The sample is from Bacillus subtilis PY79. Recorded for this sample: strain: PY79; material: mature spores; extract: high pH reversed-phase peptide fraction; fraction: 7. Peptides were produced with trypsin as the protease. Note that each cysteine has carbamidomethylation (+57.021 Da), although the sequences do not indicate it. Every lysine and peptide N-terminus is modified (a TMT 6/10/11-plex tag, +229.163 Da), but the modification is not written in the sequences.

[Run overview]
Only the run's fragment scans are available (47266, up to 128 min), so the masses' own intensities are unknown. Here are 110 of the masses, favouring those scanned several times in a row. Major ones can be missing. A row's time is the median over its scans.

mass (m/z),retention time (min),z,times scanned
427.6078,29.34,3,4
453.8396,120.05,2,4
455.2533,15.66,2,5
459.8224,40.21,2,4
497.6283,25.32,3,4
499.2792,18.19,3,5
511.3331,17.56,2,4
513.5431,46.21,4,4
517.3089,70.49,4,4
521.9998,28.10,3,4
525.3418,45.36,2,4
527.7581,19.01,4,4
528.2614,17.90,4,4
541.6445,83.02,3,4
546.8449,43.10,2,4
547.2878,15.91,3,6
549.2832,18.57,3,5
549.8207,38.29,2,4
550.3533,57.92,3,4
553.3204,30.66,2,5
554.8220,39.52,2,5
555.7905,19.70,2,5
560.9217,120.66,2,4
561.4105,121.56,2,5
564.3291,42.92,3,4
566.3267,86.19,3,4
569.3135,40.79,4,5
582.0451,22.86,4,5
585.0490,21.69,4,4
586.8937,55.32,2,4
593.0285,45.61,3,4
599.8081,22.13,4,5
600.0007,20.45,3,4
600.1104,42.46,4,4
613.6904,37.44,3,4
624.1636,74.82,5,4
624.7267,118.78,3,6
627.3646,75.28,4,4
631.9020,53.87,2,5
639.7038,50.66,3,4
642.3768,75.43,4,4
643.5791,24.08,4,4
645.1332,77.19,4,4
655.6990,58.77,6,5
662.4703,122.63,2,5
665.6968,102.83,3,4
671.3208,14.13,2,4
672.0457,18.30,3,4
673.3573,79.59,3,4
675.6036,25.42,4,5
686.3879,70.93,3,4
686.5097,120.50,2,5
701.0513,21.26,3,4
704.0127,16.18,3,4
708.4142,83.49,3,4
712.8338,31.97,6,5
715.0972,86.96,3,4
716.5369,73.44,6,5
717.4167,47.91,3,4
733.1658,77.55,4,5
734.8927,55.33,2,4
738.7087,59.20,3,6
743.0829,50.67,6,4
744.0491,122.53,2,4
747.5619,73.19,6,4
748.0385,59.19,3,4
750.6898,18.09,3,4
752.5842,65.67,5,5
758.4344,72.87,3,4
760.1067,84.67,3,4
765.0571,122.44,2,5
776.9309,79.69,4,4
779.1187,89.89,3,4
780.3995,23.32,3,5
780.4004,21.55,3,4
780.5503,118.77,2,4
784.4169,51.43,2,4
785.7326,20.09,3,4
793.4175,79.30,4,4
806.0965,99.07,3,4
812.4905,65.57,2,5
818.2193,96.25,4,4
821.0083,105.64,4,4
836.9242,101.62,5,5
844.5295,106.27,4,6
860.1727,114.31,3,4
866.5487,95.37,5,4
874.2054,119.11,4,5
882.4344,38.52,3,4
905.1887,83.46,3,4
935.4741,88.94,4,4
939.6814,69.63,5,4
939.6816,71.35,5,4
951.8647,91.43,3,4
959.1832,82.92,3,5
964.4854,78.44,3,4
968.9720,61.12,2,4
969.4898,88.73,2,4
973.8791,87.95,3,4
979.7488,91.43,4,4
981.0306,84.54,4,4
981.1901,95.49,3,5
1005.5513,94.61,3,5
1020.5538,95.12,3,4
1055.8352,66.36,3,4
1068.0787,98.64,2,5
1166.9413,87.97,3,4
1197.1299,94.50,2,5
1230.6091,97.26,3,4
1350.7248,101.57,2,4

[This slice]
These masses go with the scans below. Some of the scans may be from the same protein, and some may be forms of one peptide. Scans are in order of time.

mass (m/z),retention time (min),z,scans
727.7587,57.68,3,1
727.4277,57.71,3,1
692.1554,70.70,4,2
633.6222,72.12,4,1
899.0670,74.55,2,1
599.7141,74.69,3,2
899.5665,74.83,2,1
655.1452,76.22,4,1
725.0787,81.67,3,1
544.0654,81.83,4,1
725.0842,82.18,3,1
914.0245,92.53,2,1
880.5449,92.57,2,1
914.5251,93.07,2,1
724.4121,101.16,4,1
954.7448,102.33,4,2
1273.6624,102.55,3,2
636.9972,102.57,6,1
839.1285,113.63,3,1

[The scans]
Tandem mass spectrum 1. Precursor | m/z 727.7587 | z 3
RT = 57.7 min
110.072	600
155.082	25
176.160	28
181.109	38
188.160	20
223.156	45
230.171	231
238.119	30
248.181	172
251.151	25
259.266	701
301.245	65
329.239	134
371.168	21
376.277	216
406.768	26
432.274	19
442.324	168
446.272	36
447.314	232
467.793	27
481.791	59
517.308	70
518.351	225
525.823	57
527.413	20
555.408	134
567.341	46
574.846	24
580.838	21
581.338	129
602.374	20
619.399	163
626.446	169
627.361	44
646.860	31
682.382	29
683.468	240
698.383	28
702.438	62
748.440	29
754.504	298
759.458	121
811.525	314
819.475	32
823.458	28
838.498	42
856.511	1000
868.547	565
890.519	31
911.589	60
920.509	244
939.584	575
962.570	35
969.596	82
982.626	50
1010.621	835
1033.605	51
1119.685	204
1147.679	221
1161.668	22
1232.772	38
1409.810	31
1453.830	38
Candidate sequences:
- VIIAGAGGAAHLPGM[Oxidation]TAAK at M+1 - highly likely
Peaks accounted for: 110.072 Imm-H; 155.082 int. PG; 223.156 int. HL-CO; 230.171 tag ion; 251.151 int. HL; 301.245 a1+; 329.239 b1+; 376.277 y1+; 442.324 b2+; 447.314 y2+; 518.351 y3+; 527.413 a3+; 555.408 b3+; 602.374 y4-NH3+; 619.399 y4+; 626.446 b4+; 683.468 b5+; 702.438 y5-CH4SO+; 754.504 b6+; 759.458 y6-CH4SO+; 811.525 b7+; 823.458 y6+; 856.511 y7-CH4SO+; 868.547 b8+; 911.589 a9+; 920.509 y7+; 939.584 b9+; 969.596 y8-CH4SO+; 982.626 a10+; 1010.621 b10+; 1119.685 a11+; 1147.679 b11+

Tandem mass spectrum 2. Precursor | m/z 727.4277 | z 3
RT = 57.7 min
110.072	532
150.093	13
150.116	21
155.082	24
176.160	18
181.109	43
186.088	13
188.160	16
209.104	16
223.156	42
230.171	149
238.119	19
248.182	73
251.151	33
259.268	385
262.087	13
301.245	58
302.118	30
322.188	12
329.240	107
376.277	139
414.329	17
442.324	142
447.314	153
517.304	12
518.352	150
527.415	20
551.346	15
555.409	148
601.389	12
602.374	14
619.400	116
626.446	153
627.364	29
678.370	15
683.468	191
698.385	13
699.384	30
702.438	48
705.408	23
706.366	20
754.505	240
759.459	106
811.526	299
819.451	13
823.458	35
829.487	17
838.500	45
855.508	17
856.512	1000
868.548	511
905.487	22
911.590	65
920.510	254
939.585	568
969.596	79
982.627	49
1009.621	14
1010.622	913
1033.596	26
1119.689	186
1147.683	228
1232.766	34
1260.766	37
Candidate sequences:
- VIIAGAGGAAHLPGM[Oxidation]TAAK - almost certain
Peaks accounted for: 110.072 Imm-H; 155.082 int. PG; 181.109 int. AH-CO; 186.088 int. GAG; 209.104 int. AH; 223.156 int. HL-CO; 230.171 tag ion; 251.151 int. HL; 301.245 a1+; 302.118 int. PGM[Oxidation]; 322.188 int. AHL; 329.240 b1+; 376.277 y1+; 414.329 a2+; 442.324 b2+; 447.314 y2+; 517.304 y8++; 518.352 y3+; 527.415 a3+; 555.409 b3+; 601.389 y4-H2O+; 602.374 y4-NH3+; 619.400 y4+; 626.446 b4+; 683.468 b5+; 702.438 y5-CH4SO+; 754.505 b6+; 759.459 y6-CH4SO+; 811.526 b7+; 823.458 y6+; 856.512 y7-CH4SO+; 868.548 b8+; 911.590 a9+; 920.510 y7+; 939.585 b9+; 969.596 y8-CH4SO+; 982.627 a10+; 1010.622 b10+; 1033.596 y8+; 1119.689 a11+; 1147.683 b11+; 1232.766 a12+; 1260.766 b12+

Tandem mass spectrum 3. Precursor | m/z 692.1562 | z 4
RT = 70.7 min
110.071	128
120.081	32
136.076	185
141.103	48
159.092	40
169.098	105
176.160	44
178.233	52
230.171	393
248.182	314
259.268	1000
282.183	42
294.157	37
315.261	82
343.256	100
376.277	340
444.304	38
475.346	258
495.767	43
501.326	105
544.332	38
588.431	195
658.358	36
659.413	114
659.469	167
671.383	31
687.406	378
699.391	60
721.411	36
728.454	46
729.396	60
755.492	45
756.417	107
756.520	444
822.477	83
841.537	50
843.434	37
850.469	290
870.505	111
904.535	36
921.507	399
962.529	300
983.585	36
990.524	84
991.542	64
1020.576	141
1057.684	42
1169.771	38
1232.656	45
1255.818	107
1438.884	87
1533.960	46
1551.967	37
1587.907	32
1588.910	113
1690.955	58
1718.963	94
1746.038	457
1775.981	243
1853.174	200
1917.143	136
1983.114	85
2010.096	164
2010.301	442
Candidate sequences:
- ITGWYAVPDKEGPHPAIVK - almost certain
Peaks accounted for: 110.071 Imm-H; 136.076 Imm-Y; 141.103 int. PA-CO; 159.092 Imm-W; 169.098 int. PA; 230.171 tag ion; 282.183 int. PAI; 315.261 a1+; 343.256 b1+; 376.277 y1+; 444.304 b2+; 475.346 y2+; 501.326 b3+; 544.332 int. KEG; 588.431 y3+; 659.413 a4+; 659.469 y4+; 687.406 b4+; 699.391 int. PDKE; 756.417 int. PDKEG; 756.520 y5+; 822.477 a5+; 850.469 b5+; 921.507 b6+; 1020.576 b7+; 1232.656 b9+; 1533.960 y10+; 1690.955 a11+; 1718.963 b11+; 1746.038 y12+; 1775.981 b12+; 2010.096 b14+

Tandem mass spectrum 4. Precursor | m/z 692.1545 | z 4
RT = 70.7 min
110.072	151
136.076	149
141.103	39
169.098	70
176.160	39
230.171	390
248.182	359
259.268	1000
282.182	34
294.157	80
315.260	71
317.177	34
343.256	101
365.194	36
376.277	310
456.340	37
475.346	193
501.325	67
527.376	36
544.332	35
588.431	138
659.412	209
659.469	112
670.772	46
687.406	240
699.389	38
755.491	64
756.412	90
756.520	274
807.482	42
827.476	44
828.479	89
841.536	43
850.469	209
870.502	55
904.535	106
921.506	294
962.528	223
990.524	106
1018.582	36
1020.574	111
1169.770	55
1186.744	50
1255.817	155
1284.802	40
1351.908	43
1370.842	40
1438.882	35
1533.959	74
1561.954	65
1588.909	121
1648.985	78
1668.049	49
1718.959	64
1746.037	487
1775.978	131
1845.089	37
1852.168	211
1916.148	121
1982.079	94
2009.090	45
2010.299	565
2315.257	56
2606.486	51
Same precursor as scan 3 and at about the same time. Recurring here: scan 3's b12+, y1+, y2+, y3+, y4+, y5+, y10+ and y12+.
Candidate sequences:
- ITGWYAVPDKEGPHPAIVK - almost certain
Peaks accounted for: 110.072 Imm-H; 136.076 Imm-Y; 141.103 int. PA-CO; 169.098 int. PA; 230.171 tag ion; 282.182 int. PAI; 315.260 a1+; 343.256 b1+; 376.277 y1+; 475.346 y2+; 501.325 b3+; 544.332 int. KEG; 588.431 y3+; 659.412 a4+; 659.469 y4+; 687.406 b4+; 699.389 int. PDKE; 756.412 int. PDKEG; 756.520 y5+; 850.469 b5+; 921.506 b6+; 1020.574 b7+; 1533.959 y10+; 1648.985 y11+; 1718.959 b11+; 1746.037 y12+; 1775.978 b12+; 1916.148 y14+

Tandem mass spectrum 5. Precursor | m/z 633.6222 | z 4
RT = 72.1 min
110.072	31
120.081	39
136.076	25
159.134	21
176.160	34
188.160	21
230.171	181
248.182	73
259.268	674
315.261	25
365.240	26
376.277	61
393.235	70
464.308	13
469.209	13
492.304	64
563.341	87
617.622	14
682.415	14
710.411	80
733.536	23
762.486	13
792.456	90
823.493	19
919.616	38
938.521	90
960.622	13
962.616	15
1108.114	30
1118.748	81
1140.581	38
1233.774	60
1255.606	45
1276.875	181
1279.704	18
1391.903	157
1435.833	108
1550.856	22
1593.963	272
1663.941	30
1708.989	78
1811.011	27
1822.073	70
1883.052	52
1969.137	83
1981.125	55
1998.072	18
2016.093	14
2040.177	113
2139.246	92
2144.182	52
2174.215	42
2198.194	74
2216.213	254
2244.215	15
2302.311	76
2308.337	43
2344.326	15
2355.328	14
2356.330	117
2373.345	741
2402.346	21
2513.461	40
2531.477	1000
Candidate sequences:
- YVAFLDSDDKWKK - almost certain
Peaks accounted for: 120.081 Imm-F; 136.076 Imm-Y; 230.171 tag ion; 365.240 a1+; 376.277 y1+; 393.235 b1+; 464.308 a2+; 492.304 b2+; 563.341 b3+; 682.415 a4+; 710.411 b4+; 733.536 y2+; 823.493 b5+; 919.616 y3+; 938.521 b6+; 1140.581 b8+; 1255.606 b9+; 1276.875 y4+; 1391.903 y5+; 1593.963 y7+; 1708.989 y8+; 1822.073 y9+; 1969.137 y10+; 2040.177 y11+; 2139.246 y12+; 2531.477 parent+

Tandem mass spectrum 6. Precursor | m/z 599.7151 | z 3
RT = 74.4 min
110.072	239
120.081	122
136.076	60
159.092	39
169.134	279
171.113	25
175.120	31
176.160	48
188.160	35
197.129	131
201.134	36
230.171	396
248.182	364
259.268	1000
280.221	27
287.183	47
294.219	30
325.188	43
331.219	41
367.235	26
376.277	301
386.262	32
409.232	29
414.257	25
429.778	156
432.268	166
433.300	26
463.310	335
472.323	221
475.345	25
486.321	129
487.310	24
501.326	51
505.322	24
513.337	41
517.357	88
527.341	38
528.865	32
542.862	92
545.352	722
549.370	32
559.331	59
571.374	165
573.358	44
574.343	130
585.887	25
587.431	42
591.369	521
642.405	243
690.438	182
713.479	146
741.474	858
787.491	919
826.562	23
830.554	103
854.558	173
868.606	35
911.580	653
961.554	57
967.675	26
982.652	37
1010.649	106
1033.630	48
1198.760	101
Candidate sequences:
- TTLPVIGVPVQSK - almost certain
Peaks accounted for: 169.134 int. PV-CO; 171.113 int. IG; 197.129 int. PV; 230.171 tag ion; 287.183 y3-H2O++; 325.188 int. PVQ; 331.219 b1+; 367.235 int. PVIG; 376.277 y1+; 414.257 b2-H2O+; 432.268 b2+; 463.310 y2+; 517.357 a3+; 527.341 b3-H2O+; 545.352 b3+; 573.358 y3-H2O+; 574.343 y3-NH3+; 591.369 y3+; 642.405 b4+; 690.438 y4+; 713.479 a5+; 741.474 b5+; 787.491 y5+; 826.562 a6+; 854.558 b6+; 911.580 b7+; 982.652 a8+; 1010.649 b8+

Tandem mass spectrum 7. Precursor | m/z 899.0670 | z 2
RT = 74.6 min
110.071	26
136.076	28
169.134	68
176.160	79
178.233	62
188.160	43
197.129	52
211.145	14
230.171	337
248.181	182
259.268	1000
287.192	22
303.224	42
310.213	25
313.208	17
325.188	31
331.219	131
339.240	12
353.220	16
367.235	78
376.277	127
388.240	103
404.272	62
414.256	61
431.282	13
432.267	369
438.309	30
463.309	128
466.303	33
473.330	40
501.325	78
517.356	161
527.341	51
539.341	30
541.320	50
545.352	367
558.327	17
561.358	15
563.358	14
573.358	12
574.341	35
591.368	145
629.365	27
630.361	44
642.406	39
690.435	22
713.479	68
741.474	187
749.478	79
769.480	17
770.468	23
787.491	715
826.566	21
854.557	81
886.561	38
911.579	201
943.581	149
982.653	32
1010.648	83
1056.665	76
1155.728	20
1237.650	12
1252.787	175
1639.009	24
Same neutral mass as scan 6, at another charge and at about the same time. Recurring here: that scan's b6+, b7+, b8+, y1+, y2+, y3+, y4+ and y5+.
Candidate sequences:
- TTLPVIGVPVQSK - almost certain
Peaks accounted for: 169.134 int. PV-CO; 197.129 int. PV; 211.145 int. LP; 230.171 tag ion; 303.224 a1+; 310.213 int. LPV; 325.188 int. PVQ; 331.219 b1+; 353.220 int. GVPV; 367.235 int. PVIG; 376.277 y1+; 404.272 a2+; 414.256 b2-H2O+; 432.267 b2+; 463.309 y2+; 466.303 int. PVIGV; 517.356 a3+; 527.341 b3-H2O+; 545.352 b3+; 563.358 int. PVIGVP; 573.358 y3-H2O+; 574.341 y3-NH3+; 591.368 y3+; 642.406 b4+; 690.435 y4+; 713.479 a5+; 741.474 b5+; 769.480 y5-H2O+; 770.468 y5-NH3+; 787.491 y5+; 826.566 a6+; 854.557 b6+; 886.561 y6+; 911.579 b7+; 943.581 y7+; 982.653 a8+; 1010.648 b8+; 1056.665 y8+; 1155.728 y9+; 1252.787 y10+

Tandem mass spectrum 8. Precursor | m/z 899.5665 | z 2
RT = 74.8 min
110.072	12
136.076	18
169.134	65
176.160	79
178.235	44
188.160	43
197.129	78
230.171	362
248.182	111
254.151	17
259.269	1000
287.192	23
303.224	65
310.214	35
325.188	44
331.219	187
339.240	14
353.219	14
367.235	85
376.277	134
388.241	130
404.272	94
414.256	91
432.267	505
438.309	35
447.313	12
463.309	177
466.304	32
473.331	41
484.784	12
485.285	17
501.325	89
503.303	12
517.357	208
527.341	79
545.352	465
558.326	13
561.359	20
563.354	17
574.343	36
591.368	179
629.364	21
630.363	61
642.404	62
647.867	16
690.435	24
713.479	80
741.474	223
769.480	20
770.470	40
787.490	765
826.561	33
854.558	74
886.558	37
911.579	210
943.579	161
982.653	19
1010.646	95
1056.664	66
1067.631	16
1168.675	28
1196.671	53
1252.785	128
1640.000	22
Candidate sequences:
- TTLPVIGVPVQSK at M+1 - almost certain
Peaks accounted for: 169.134 int. PV-CO; 197.129 int. PV; 230.171 tag ion; 254.151 int. GVP; 303.224 a1+; 310.214 int. LPV; 325.188 int. PVQ; 331.219 b1+; 353.219 int. GVPV; 367.235 int. PVIG; 376.277 y1+; 404.272 a2+; 414.256 b2-H2O+; 432.267 b2+; 463.309 y2+; 466.304 int. PVIGV; 517.357 a3+; 527.341 b3-H2O+; 545.352 b3+; 563.354 int. PVIGVP; 574.343 y3-NH3+; 591.368 y3+; 642.404 b4+; 690.435 y4+; 713.479 a5+; 741.474 b5+; 769.480 y5-H2O+; 770.470 y5-NH3+; 787.490 y5+; 826.561 a6+; 854.558 b6+; 886.558 y6+; 911.579 b7+; 943.579 y7+; 982.653 a8+; 1010.646 b8+; 1056.664 y8+; 1252.785 y10+

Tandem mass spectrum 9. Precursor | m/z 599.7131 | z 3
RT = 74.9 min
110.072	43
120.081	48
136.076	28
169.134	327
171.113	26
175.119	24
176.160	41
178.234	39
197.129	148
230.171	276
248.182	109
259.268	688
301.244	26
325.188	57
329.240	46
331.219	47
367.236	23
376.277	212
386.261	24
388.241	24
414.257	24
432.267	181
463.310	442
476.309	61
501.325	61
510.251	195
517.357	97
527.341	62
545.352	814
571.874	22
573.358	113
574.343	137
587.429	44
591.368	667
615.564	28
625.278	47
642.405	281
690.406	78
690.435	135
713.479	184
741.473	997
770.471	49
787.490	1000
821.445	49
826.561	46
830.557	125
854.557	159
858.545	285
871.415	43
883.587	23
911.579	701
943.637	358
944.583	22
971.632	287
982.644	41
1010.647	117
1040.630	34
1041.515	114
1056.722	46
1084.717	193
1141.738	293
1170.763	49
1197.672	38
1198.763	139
The same neutral mass as scan 7, in a different charge state and at about the same time. The peaks in common include that scan's b6+, b7+, b8+, y1+, y2+, y3+, y4+ and y5+.
Candidate sequences:
- TTLPVIGVPVQSK - almost certain
Peaks accounted for: 169.134 int. PV-CO; 171.113 int. IG; 197.129 int. PV; 230.171 tag ion; 325.188 int. PVQ; 331.219 b1+; 367.236 int. PVIG; 376.277 y1+; 414.257 b2-H2O+; 432.267 b2+; 463.310 y2+; 517.357 a3+; 527.341 b3-H2O+; 545.352 b3+; 573.358 y3-H2O+; 574.343 y3-NH3+; 591.368 y3+; 642.405 b4+; 690.435 y4+; 713.479 a5+; 741.473 b5+; 770.471 y5-NH3+; 787.490 y5+; 826.561 a6+; 854.557 b6+; 883.587 a7+; 911.579 b7+; 1010.647 b8+

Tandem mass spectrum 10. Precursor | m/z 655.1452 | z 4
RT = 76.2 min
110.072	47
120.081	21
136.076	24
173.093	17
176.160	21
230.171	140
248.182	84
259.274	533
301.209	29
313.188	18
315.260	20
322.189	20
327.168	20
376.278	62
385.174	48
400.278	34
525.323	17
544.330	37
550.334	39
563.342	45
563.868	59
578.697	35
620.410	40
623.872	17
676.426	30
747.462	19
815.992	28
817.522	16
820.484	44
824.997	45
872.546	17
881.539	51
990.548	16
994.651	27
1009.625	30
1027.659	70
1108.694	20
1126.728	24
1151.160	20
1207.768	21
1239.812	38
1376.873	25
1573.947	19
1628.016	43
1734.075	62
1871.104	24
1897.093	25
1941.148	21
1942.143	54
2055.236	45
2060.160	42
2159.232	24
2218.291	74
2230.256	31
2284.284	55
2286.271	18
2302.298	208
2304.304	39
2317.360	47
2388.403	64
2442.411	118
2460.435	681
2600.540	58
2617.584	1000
Candidate sequences:
- AVYLANEFKENFKK - highly likely
Peaks accounted for: 120.081 Imm-F; 136.076 Imm-Y; 230.171 tag ion; 301.209 b1+; 376.278 y1+; 400.278 b2+; 563.342 b3+; 676.426 b4+; 747.462 b5+; 990.548 b7+; 994.651 y4+; 1628.016 y7+; 1871.104 y9+; 1942.143 y10+; 2055.236 y11+; 2218.291 y12+; 2317.360 y13+

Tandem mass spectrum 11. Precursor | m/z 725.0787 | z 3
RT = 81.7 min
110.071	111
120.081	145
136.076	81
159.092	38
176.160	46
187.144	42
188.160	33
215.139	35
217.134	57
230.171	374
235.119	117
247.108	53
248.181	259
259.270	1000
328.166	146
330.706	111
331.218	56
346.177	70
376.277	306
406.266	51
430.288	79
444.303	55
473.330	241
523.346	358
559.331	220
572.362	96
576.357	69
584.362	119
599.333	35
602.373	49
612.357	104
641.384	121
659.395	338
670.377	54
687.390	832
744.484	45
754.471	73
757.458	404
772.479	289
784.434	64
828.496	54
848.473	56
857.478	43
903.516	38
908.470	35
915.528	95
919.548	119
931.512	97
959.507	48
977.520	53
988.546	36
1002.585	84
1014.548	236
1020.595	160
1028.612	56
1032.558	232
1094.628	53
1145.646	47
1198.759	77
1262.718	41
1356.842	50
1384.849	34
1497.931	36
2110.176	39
Candidate sequences:
- TVEQPFTILSAPHFK - highly likely
Peaks accounted for: 110.071 Imm-H; 120.081 Imm-F; 187.144 int. TI-CO; 215.139 int. TI; 230.171 tag ion; 235.119 int. PH; 328.166 int. PFT-H2O; 330.706 y3++; 331.218 b1+; 346.177 int. PFT; 376.277 y1+; 430.288 b2+; 523.346 y2+; 559.331 b3+; 659.395 a4+; 687.390 b4+; 757.458 y4+; 828.496 y5+; 903.516 a6+; 915.528 y6+; 931.512 b6+; 1014.548 b7-H2O+; 1028.612 y7+; 1032.558 b7+; 1145.646 b8+

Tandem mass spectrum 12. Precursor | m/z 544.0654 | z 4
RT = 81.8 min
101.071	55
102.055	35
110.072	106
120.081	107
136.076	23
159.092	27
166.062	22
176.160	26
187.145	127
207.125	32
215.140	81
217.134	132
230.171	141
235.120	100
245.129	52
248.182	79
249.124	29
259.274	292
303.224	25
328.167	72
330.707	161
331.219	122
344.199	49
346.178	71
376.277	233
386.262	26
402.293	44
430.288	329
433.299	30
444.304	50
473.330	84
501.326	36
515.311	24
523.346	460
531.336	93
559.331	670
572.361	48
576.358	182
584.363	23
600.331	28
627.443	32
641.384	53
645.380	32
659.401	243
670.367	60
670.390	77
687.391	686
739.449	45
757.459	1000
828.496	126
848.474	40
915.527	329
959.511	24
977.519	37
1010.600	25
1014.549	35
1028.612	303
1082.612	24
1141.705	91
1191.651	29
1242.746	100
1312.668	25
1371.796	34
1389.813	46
The same neutral mass as scan 11, at another charge and at about the same time. Recurring here: scan 11's b4+, y1+, y2+, y3++, y4+, y5+, y6+ and y7+.
Candidate sequences:
- TVEQPFTILSAPHFK - almost certain
Peaks accounted for: 101.071 Imm-Q; 102.055 Imm-E; 110.072 Imm-H; 120.081 Imm-F; 187.145 int. TI-CO; 207.125 int. PH-CO; 215.140 int. TI; 217.134 int. PF-CO; 230.171 tag ion; 235.120 int. PH; 245.129 int. PF; 249.124 int. FT; 303.224 a1+; 328.167 int. PFT-H2O; 330.707 y3++; 331.219 b1+; 346.178 int. PFT; 376.277 y1+; 402.293 a2+; 430.288 b2+; 523.346 y2+; 531.336 a3+; 559.331 b3+; 670.367 b4-NH3+; 687.391 b4+; 739.449 y4-H2O+; 757.459 y4+; 828.496 y5+; 915.527 y6+; 1010.600 y7-H2O+; 1014.549 b7-H2O+; 1028.612 y7+; 1141.705 y8+; 1242.746 y9+; 1371.796 y10-H2O+; 1389.813 y10+

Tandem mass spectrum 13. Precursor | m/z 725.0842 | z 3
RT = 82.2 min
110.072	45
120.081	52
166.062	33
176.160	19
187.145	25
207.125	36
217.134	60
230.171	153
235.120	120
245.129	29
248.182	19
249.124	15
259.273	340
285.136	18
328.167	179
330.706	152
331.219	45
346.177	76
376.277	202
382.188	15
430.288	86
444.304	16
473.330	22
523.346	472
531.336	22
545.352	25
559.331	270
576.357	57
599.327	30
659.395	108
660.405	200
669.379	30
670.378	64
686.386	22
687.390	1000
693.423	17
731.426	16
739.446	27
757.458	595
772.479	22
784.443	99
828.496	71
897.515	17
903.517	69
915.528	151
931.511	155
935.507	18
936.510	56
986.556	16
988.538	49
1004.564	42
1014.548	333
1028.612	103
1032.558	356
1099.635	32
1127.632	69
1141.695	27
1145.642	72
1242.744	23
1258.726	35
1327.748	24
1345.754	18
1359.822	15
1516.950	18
The same neutral mass as scan 12, at another charge and at about the same time. Shared peaks include that scan's y2+, y3++, y4+, y5+, y6+, y7+, y8+ and y9+.
Candidate sequences:
- TVEQPFTILSAPHFK - almost certain
Peaks accounted for: 110.072 Imm-H; 120.081 Imm-F; 207.125 int. PH-CO; 217.134 int. PF-CO; 230.171 tag ion; 235.120 int. PH; 245.129 int. PF; 249.124 int. FT; 285.136 int. HF; 328.167 int. PFT-H2O; 330.706 y3++; 331.219 b1+; 346.177 int. PFT; 376.277 y1+; 382.188 int. PHF; 430.288 b2+; 523.346 y2+; 531.336 a3+; 559.331 b3+; 659.395 a4+; 660.405 y3+; 669.379 b4-H2O+; 687.390 b4+; 739.446 y4-H2O+; 757.458 y4+; 784.443 b5+; 828.496 y5+; 897.515 y6-H2O+; 903.517 a6+; 915.528 y6+; 931.511 b6+; 1004.564 a7+; 1014.548 b7-H2O+; 1028.612 y7+; 1032.558 b7+; 1127.632 b8-H2O+; 1141.695 y8+; 1145.642 b8+; 1242.744 y9+; 1258.726 b9+; 1327.748 b10-H2O+; 1345.754 b10+

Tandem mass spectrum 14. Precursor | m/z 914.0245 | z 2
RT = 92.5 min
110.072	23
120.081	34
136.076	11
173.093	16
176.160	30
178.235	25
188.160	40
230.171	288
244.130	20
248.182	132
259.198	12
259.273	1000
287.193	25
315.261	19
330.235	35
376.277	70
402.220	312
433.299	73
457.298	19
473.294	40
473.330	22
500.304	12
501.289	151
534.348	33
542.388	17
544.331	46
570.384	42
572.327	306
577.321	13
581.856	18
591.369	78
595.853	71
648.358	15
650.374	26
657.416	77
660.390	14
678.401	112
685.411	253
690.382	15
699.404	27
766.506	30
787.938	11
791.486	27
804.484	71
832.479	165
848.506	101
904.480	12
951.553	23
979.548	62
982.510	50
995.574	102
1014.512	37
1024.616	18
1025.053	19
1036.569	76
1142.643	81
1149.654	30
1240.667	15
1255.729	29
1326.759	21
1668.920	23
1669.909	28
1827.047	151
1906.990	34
Candidate sequences:
- GDVALFFGLSGTGK - almost certain
Peaks accounted for: 120.081 Imm-F; 230.171 tag ion; 259.198 a1+; 287.193 b1+; 376.277 y1+; 402.220 b2+; 433.299 y2+; 473.294 a3+; 501.289 b3+; 534.348 y3+; 544.331 a4+; 572.327 b4+; 591.369 y4+; 657.416 a5+; 660.390 y5-H2O+; 678.401 y5+; 685.411 b5+; 791.486 y6+; 804.484 a6+; 832.479 b6+; 848.506 y7+; 951.553 a7+; 979.548 b7+; 995.574 y8+; 1036.569 b8+; 1142.643 y9+; 1149.654 b9+; 1255.729 y10+; 1326.759 y11+; 1827.047 parent+

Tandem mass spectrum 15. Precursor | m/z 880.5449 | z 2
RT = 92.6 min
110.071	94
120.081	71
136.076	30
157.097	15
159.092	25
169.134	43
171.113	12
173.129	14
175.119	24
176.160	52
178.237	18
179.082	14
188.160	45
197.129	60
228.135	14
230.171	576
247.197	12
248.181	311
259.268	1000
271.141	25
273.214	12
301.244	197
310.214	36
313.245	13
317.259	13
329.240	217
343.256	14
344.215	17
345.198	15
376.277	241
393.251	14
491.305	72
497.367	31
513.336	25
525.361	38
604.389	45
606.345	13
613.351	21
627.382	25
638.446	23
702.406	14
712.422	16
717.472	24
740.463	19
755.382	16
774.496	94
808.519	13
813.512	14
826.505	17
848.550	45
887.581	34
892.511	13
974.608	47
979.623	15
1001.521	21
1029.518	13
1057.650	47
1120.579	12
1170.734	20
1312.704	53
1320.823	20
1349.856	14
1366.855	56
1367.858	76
Candidate sequences:
- VPVLM[Oxidation]SIGLIDK at M+1 - almost certain
Peaks accounted for: 230.171 tag ion; 301.244 a1+; 310.214 int. PVL; 329.240 b1+; 376.277 y1+; 491.305 y2+; 497.367 a3+; 525.361 b3+; 604.389 y3+; 638.446 b4+; 717.472 y4+; 774.496 y5+; 808.519 b6-CH4SO+; 887.581 y6+; 974.608 y7+; 1057.650 y8-CH4SO+; 1170.734 y9-CH4SO+; 1366.855 y11-CH4SO+; 1367.858 y11-CH4SO+ iso1

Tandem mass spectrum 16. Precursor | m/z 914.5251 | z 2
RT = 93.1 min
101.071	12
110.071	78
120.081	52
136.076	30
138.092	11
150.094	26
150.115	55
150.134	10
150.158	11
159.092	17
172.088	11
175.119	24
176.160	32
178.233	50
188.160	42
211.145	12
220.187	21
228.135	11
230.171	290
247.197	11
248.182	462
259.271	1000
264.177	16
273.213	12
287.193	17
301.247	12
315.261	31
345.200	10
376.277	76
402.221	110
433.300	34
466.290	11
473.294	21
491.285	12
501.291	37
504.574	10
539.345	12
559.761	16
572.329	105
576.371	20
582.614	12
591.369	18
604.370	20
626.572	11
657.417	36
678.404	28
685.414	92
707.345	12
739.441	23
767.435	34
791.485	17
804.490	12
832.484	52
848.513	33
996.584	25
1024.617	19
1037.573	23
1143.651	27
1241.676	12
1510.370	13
Candidate sequences:
- GDVALFFGLSGTGK at M+1 - almost certain
Peaks accounted for: 120.081 Imm-F; 230.171 tag ion; 287.193 b1+; 376.277 y1+; 402.221 b2+; 433.300 y2+; 473.294 a3+; 501.291 b3+; 572.329 b4+; 591.369 y4+; 657.417 a5+; 678.404 y5+; 685.414 b5+; 791.485 y6+; 804.490 a6+; 832.484 b6+; 848.513 y7+

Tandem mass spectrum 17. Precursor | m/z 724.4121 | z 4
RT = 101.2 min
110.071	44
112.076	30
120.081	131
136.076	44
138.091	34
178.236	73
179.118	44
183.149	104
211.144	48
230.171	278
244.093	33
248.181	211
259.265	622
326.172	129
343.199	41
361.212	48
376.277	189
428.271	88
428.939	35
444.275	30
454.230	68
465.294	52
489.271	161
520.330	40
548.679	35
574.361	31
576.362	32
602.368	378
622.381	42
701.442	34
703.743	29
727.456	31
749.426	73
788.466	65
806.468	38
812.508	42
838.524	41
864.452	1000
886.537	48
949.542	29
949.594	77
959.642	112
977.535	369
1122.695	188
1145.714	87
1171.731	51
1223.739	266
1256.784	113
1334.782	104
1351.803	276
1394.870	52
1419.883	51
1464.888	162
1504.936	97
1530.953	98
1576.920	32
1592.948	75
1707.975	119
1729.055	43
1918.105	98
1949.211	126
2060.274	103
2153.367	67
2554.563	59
Candidate sequences:
- MQLFDLPLDQLQTYKPEK - almost certain
Peaks accounted for: 120.081 Imm-F; 136.076 Imm-Y; 183.149 int. LP-CO; 211.144 int. LP; 230.171 tag ion; 244.093 int. DQ; 326.172 int. DLP; 343.199 int. LQT; 361.212 b1+; 376.277 y1+; 454.230 int. PLDQ; 489.271 b2+; 574.361 a3+; 602.368 y3+; 622.381 int. TYK; 749.426 b4+; 788.466 y9-NH3++; 864.452 b5+; 949.542 a6+; 977.535 b6+; 1122.695 y5+; 1223.739 y6+; 1334.782 y7-NH3+; 1351.803 y7+; 1464.888 y8+; 1592.948 y9+; 1707.975 y10+; 1918.105 y12+

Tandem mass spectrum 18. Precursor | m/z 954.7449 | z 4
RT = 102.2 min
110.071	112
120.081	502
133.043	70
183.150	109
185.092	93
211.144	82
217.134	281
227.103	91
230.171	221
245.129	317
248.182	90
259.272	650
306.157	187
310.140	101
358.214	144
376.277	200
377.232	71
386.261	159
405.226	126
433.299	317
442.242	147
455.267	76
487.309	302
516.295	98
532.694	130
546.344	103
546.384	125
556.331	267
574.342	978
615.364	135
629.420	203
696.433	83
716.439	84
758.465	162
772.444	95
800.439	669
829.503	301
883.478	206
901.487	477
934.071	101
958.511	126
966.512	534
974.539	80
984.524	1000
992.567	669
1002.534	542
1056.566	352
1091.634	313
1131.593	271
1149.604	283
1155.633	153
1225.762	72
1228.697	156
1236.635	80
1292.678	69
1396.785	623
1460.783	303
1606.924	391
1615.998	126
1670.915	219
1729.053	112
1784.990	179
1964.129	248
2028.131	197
Candidate sequences:
- GVTSPETTFSTCFGSPFLPLPAHVYAEM[Oxidation]LGK - almost certain
Peaks accounted for: 110.071 Imm-H; 120.081 Imm-F; 133.043 Imm-C(cam); 183.150 int. LP-CO; 185.092 int. SP; 211.144 int. LP; 217.134 int. PF-CO; 227.103 int. PE; 230.171 tag ion; 245.129 int. PF; 306.157 int. PAH; 358.214 int. PFL; 376.277 y1+; 386.261 b2+; 405.226 int. PAHV; 433.299 y2+; 455.267 int. PFLP; 487.309 b3+; 516.295 int. PLPAH; 546.344 a4+; 546.384 y3+; 556.331 b4-H2O+; 574.342 b4+; 615.364 int. PLPAHV; 629.420 y4-CH4SO+; 758.465 y5-CH4SO+; 772.444 a6+; 800.439 b6+; 829.503 y6-CH4SO+; 883.478 b7-H2O+; 901.487 b7+; 974.539 a8+; 984.524 b8-H2O+; 992.567 y7-CH4SO+; 1002.534 b8+; 1056.566 y7+; 1091.634 y8-CH4SO+; 1131.593 b9-H2O+; 1149.604 b9+; 1155.633 y8+; 1228.697 y9-CH4SO+; 1236.635 b10+; 1396.785 y11-CH4SO+; 1460.783 y11+; 1606.924 y13-CH4SO+; 1670.915 y13+; 1964.129 y16-CH4SO+; 2028.131 y16+

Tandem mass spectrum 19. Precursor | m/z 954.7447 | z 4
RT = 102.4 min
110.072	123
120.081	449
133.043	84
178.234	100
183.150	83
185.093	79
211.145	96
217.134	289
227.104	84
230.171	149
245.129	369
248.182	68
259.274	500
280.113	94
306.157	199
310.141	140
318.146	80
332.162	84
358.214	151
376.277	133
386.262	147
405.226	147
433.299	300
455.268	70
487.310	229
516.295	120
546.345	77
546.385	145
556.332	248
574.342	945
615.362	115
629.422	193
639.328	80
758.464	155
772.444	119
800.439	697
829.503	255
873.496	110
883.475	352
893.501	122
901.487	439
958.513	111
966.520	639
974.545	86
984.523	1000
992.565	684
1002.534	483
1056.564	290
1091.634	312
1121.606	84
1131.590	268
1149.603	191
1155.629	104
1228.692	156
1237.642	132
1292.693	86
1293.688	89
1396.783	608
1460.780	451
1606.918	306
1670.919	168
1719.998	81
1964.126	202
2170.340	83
The same precursor as scan 18 and at about the same time. Shared peaks include scan 18's b9+, y1+, y2+, y3+, y7+, y8+, y11+ and y13+.
Candidate sequences:
- GVTSPETTFSTCFGSPFLPLPAHVYAEM[Oxidation]LGK - almost certain
Peaks accounted for: 110.072 Imm-H; 120.081 Imm-F; 133.043 Imm-C(cam); 183.150 int. LP-CO; 185.093 int. SP; 211.145 int. LP; 217.134 int. PF-CO; 227.104 int. PE; 230.171 tag ion; 245.129 int. PF; 306.157 int. PAH; 332.162 int. SPF; 358.214 int. PFL; 376.277 y1+; 386.262 b2+; 405.226 int. PAHV; 433.299 y2+; 455.268 int. PFLP; 487.310 b3+; 516.295 int. PLPAH; 546.345 a4+; 546.385 y3+; 556.332 b4-H2O+; 574.342 b4+; 615.362 int. PLPAHV; 629.422 y4-CH4SO+; 639.328 int. PAHVYA; 758.464 y5-CH4SO+; 772.444 a6+; 800.439 b6+; 829.503 y6-CH4SO+; 873.496 a7+; 883.475 b7-H2O+; 893.501 y6+; 901.487 b7+; 974.545 a8+; 984.523 b8-H2O+; 992.565 y7-CH4SO+; 1002.534 b8+; 1056.564 y7+; 1091.634 y8-CH4SO+; 1121.606 a9+; 1131.590 b9-H2O+; 1149.603 b9+; 1155.629 y8+; 1228.692 y9-CH4SO+; 1292.693 y9+; 1293.688 y9+ iso1; 1396.783 y11-CH4SO+; 1460.780 y11+; 1606.918 y13-CH4SO+; 1670.919 y13+; 1719.998 y14-CH4SO+; 1964.126 y16-CH4SO+

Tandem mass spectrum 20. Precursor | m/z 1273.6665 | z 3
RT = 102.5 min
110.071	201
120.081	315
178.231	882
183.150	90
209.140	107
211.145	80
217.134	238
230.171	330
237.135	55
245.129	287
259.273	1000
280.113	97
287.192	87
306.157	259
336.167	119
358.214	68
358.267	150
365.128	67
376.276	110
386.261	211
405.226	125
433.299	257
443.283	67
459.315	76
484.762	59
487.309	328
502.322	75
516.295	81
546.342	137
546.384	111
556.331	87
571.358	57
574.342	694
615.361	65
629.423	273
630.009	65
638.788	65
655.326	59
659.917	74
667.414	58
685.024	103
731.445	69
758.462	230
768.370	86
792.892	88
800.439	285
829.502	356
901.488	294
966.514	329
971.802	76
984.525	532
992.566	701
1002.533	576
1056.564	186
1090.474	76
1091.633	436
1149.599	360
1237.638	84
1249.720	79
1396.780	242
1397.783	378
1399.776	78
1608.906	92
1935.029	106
Candidate sequences:
- GVTSPETTFSTCFGSPFLPLPAHVYAEM[Oxidation]LGK at M+3 - highly likely
Peaks accounted for: 110.071 Imm-H; 120.081 Imm-F; 230.171 tag ion; 287.192 b1+; 306.157 int. PAH; 358.214 int. PFL; 358.267 a2+; 365.128 int. CFG; 376.276 y1+; 386.261 b2+; 405.226 int. PAHV; 433.299 y2+; 459.315 a3+; 487.309 b3+; 516.295 int. PLPAH; 546.384 y3+; 556.331 b4-H2O+; 574.342 b4+; 615.361 int. PLPAHV; 629.423 y4-CH4SO+; 758.462 y5-CH4SO+; 800.439 b6+; 829.502 y6-CH4SO+; 901.488 b7+; 984.525 b8-H2O+; 992.566 y7-CH4SO+; 1002.533 b8+; 1056.564 y7+; 1091.633 y8-CH4SO+; 1149.599 b9+; 1396.780 y11-CH4SO+; 1397.783 y11-CH4SO+ iso1

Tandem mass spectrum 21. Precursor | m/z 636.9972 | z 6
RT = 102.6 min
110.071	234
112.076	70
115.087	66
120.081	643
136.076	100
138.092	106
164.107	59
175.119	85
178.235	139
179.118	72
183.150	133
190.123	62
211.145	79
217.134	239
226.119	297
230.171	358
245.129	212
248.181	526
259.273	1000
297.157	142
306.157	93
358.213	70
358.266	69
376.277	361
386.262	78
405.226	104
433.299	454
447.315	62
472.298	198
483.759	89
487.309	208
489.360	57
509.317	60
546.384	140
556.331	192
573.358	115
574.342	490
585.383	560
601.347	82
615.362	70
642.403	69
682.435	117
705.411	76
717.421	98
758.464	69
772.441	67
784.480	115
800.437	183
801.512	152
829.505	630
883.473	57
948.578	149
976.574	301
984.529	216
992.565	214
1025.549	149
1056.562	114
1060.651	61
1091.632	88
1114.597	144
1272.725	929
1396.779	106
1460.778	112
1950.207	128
Candidate sequences:
- GVTSPETTFSTCFGSPFLPLPAHVYAEM[Oxidation]LGK at M+1 - highly likely
Peaks accounted for: 110.071 Imm-H; 120.081 Imm-F; 136.076 Imm-Y; 230.171 tag ion; 306.157 int. PAH; 358.213 int. PFL; 358.266 a2+; 376.277 y1+; 386.262 b2+; 405.226 int. PAHV; 433.299 y2+; 487.309 b3+; 546.384 y3+; 556.331 b4-H2O+; 574.342 b4+; 615.362 int. PLPAHV; 758.464 y5-CH4SO+; 772.441 a6+; 800.437 b6+; 829.505 y6-CH4SO+; 883.473 b7-H2O+; 984.529 b8-H2O+; 992.565 y7-CH4SO+; 1056.562 y7+; 1091.632 y8-CH4SO+; 1396.779 y11-CH4SO+; 1460.778 y11+

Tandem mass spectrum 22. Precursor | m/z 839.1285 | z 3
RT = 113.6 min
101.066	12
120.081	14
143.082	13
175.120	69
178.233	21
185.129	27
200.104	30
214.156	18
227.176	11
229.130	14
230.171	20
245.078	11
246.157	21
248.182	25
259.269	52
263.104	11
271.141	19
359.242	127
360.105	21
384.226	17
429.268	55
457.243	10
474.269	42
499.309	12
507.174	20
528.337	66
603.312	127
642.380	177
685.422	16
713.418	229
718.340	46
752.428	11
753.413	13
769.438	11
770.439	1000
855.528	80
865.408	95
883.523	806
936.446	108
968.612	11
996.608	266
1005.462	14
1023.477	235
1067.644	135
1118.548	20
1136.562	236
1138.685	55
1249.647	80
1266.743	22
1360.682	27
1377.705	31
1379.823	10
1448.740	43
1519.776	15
Candidate sequences:
- AGAVNAGLLAAQILSAFDEDLAR - almost certain
Peaks accounted for: 120.081 Imm-F; 143.082 int. AA; 175.120 y1+; 185.129 int. LA; 200.104 int. AQ; 227.176 int. LL; 229.130 y2-NH3+; 230.171 tag ion; 245.078 int. DE; 246.157 y2+; 263.104 int. FD; 271.141 int. AAQ; 359.242 y3+; 360.105 int. DED; 384.226 int. LAAQ; 429.268 b3+; 457.243 y4-NH3+; 474.269 y4+; 507.174 int. FDED; 528.337 b4+; 603.312 y5+; 642.380 b5+; 685.422 a6+; 713.418 b6+; 718.340 y6+; 752.428 b7-H2O+; 753.413 b7-NH3+; 770.439 b7+; 855.528 a8+; 865.408 y7+; 883.523 b8+; 936.446 y8+; 968.612 a9+; 996.608 b9+; 1005.462 y9-H2O+; 1023.477 y9+; 1067.644 b10+; 1118.548 y10-H2O+; 1136.562 y10+; 1138.685 b11+; 1249.647 y11+; 1266.743 b12+; 1360.682 y12-NH3+; 1377.705 y12+; 1379.823 b13+; 1448.740 y13+; 1519.776 y14+

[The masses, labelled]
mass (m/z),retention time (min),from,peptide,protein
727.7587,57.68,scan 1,VIIAGAGGAAHLPGM[Oxidation]TAAK at M+1,purE
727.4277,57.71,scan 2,VIIAGAGGAAHLPGM[Oxidation]TAAK,purE
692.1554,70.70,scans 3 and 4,ITGWYAVPDKEGPHPAIVK,cah
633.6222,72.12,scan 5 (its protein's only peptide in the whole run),YVAFLDSDDKWKK,tuaG (rests on one peptide)
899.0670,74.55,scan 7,TTLPVIGVPVQSK,purE
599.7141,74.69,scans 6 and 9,TTLPVIGVPVQSK,purE
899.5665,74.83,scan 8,TTLPVIGVPVQSK at M+1,purE
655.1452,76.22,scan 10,AVYLANEFKENFKK,pckA
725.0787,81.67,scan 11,TVEQPFTILSAPHFK,pckA
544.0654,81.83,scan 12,TVEQPFTILSAPHFK,pckA
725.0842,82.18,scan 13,TVEQPFTILSAPHFK,pckA
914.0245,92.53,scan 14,GDVALFFGLSGTGK,pckA
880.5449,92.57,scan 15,VPVLM[Oxidation]SIGLIDK at M+1,cah
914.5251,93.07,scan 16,GDVALFFGLSGTGK at M+1,pckA
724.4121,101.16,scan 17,MQLFDLPLDQLQTYKPEK,cah
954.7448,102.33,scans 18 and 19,GVTSPETTFSTCFGSPFLPLPAHVYAEM[Oxidation]LGK,pckA
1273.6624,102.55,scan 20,GVTSPETTFSTCFGSPFLPLPAHVYAEM[Oxidation]LGK at M+3,pckA
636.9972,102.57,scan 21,GVTSPETTFSTCFGSPFLPLPAHVYAEM[Oxidation]LGK at M+1,pckA
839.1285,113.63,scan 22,AGAVNAGLLAAQILSAFDEDLAR,purE

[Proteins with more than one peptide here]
- Scans 1, 2, 6, 7, 8, 9 and 22: 3 peptides of N5-carboxyaminoimidazole ribonucleotide mutase (purE, P12044). These scans cover residues 60-91 and 119-141 of its 162 residues.
- Scans 3, 4, 15 and 17: 3 peptides of Cephalosporin-C deacetylase (cah, P94388). These scans cover residues 1-18, 69-87 and 259-270 of its 318 residues.
- Scans 10, 11, 12, 13, 14, 16, 18, 19, 20 and 21: 4 peptides of Phosphoenolpyruvate carboxykinase (ATP) (pckA, P54418). These scans cover residues 148-162, 226-239, 382-412 and 499-512 of its 527 residues.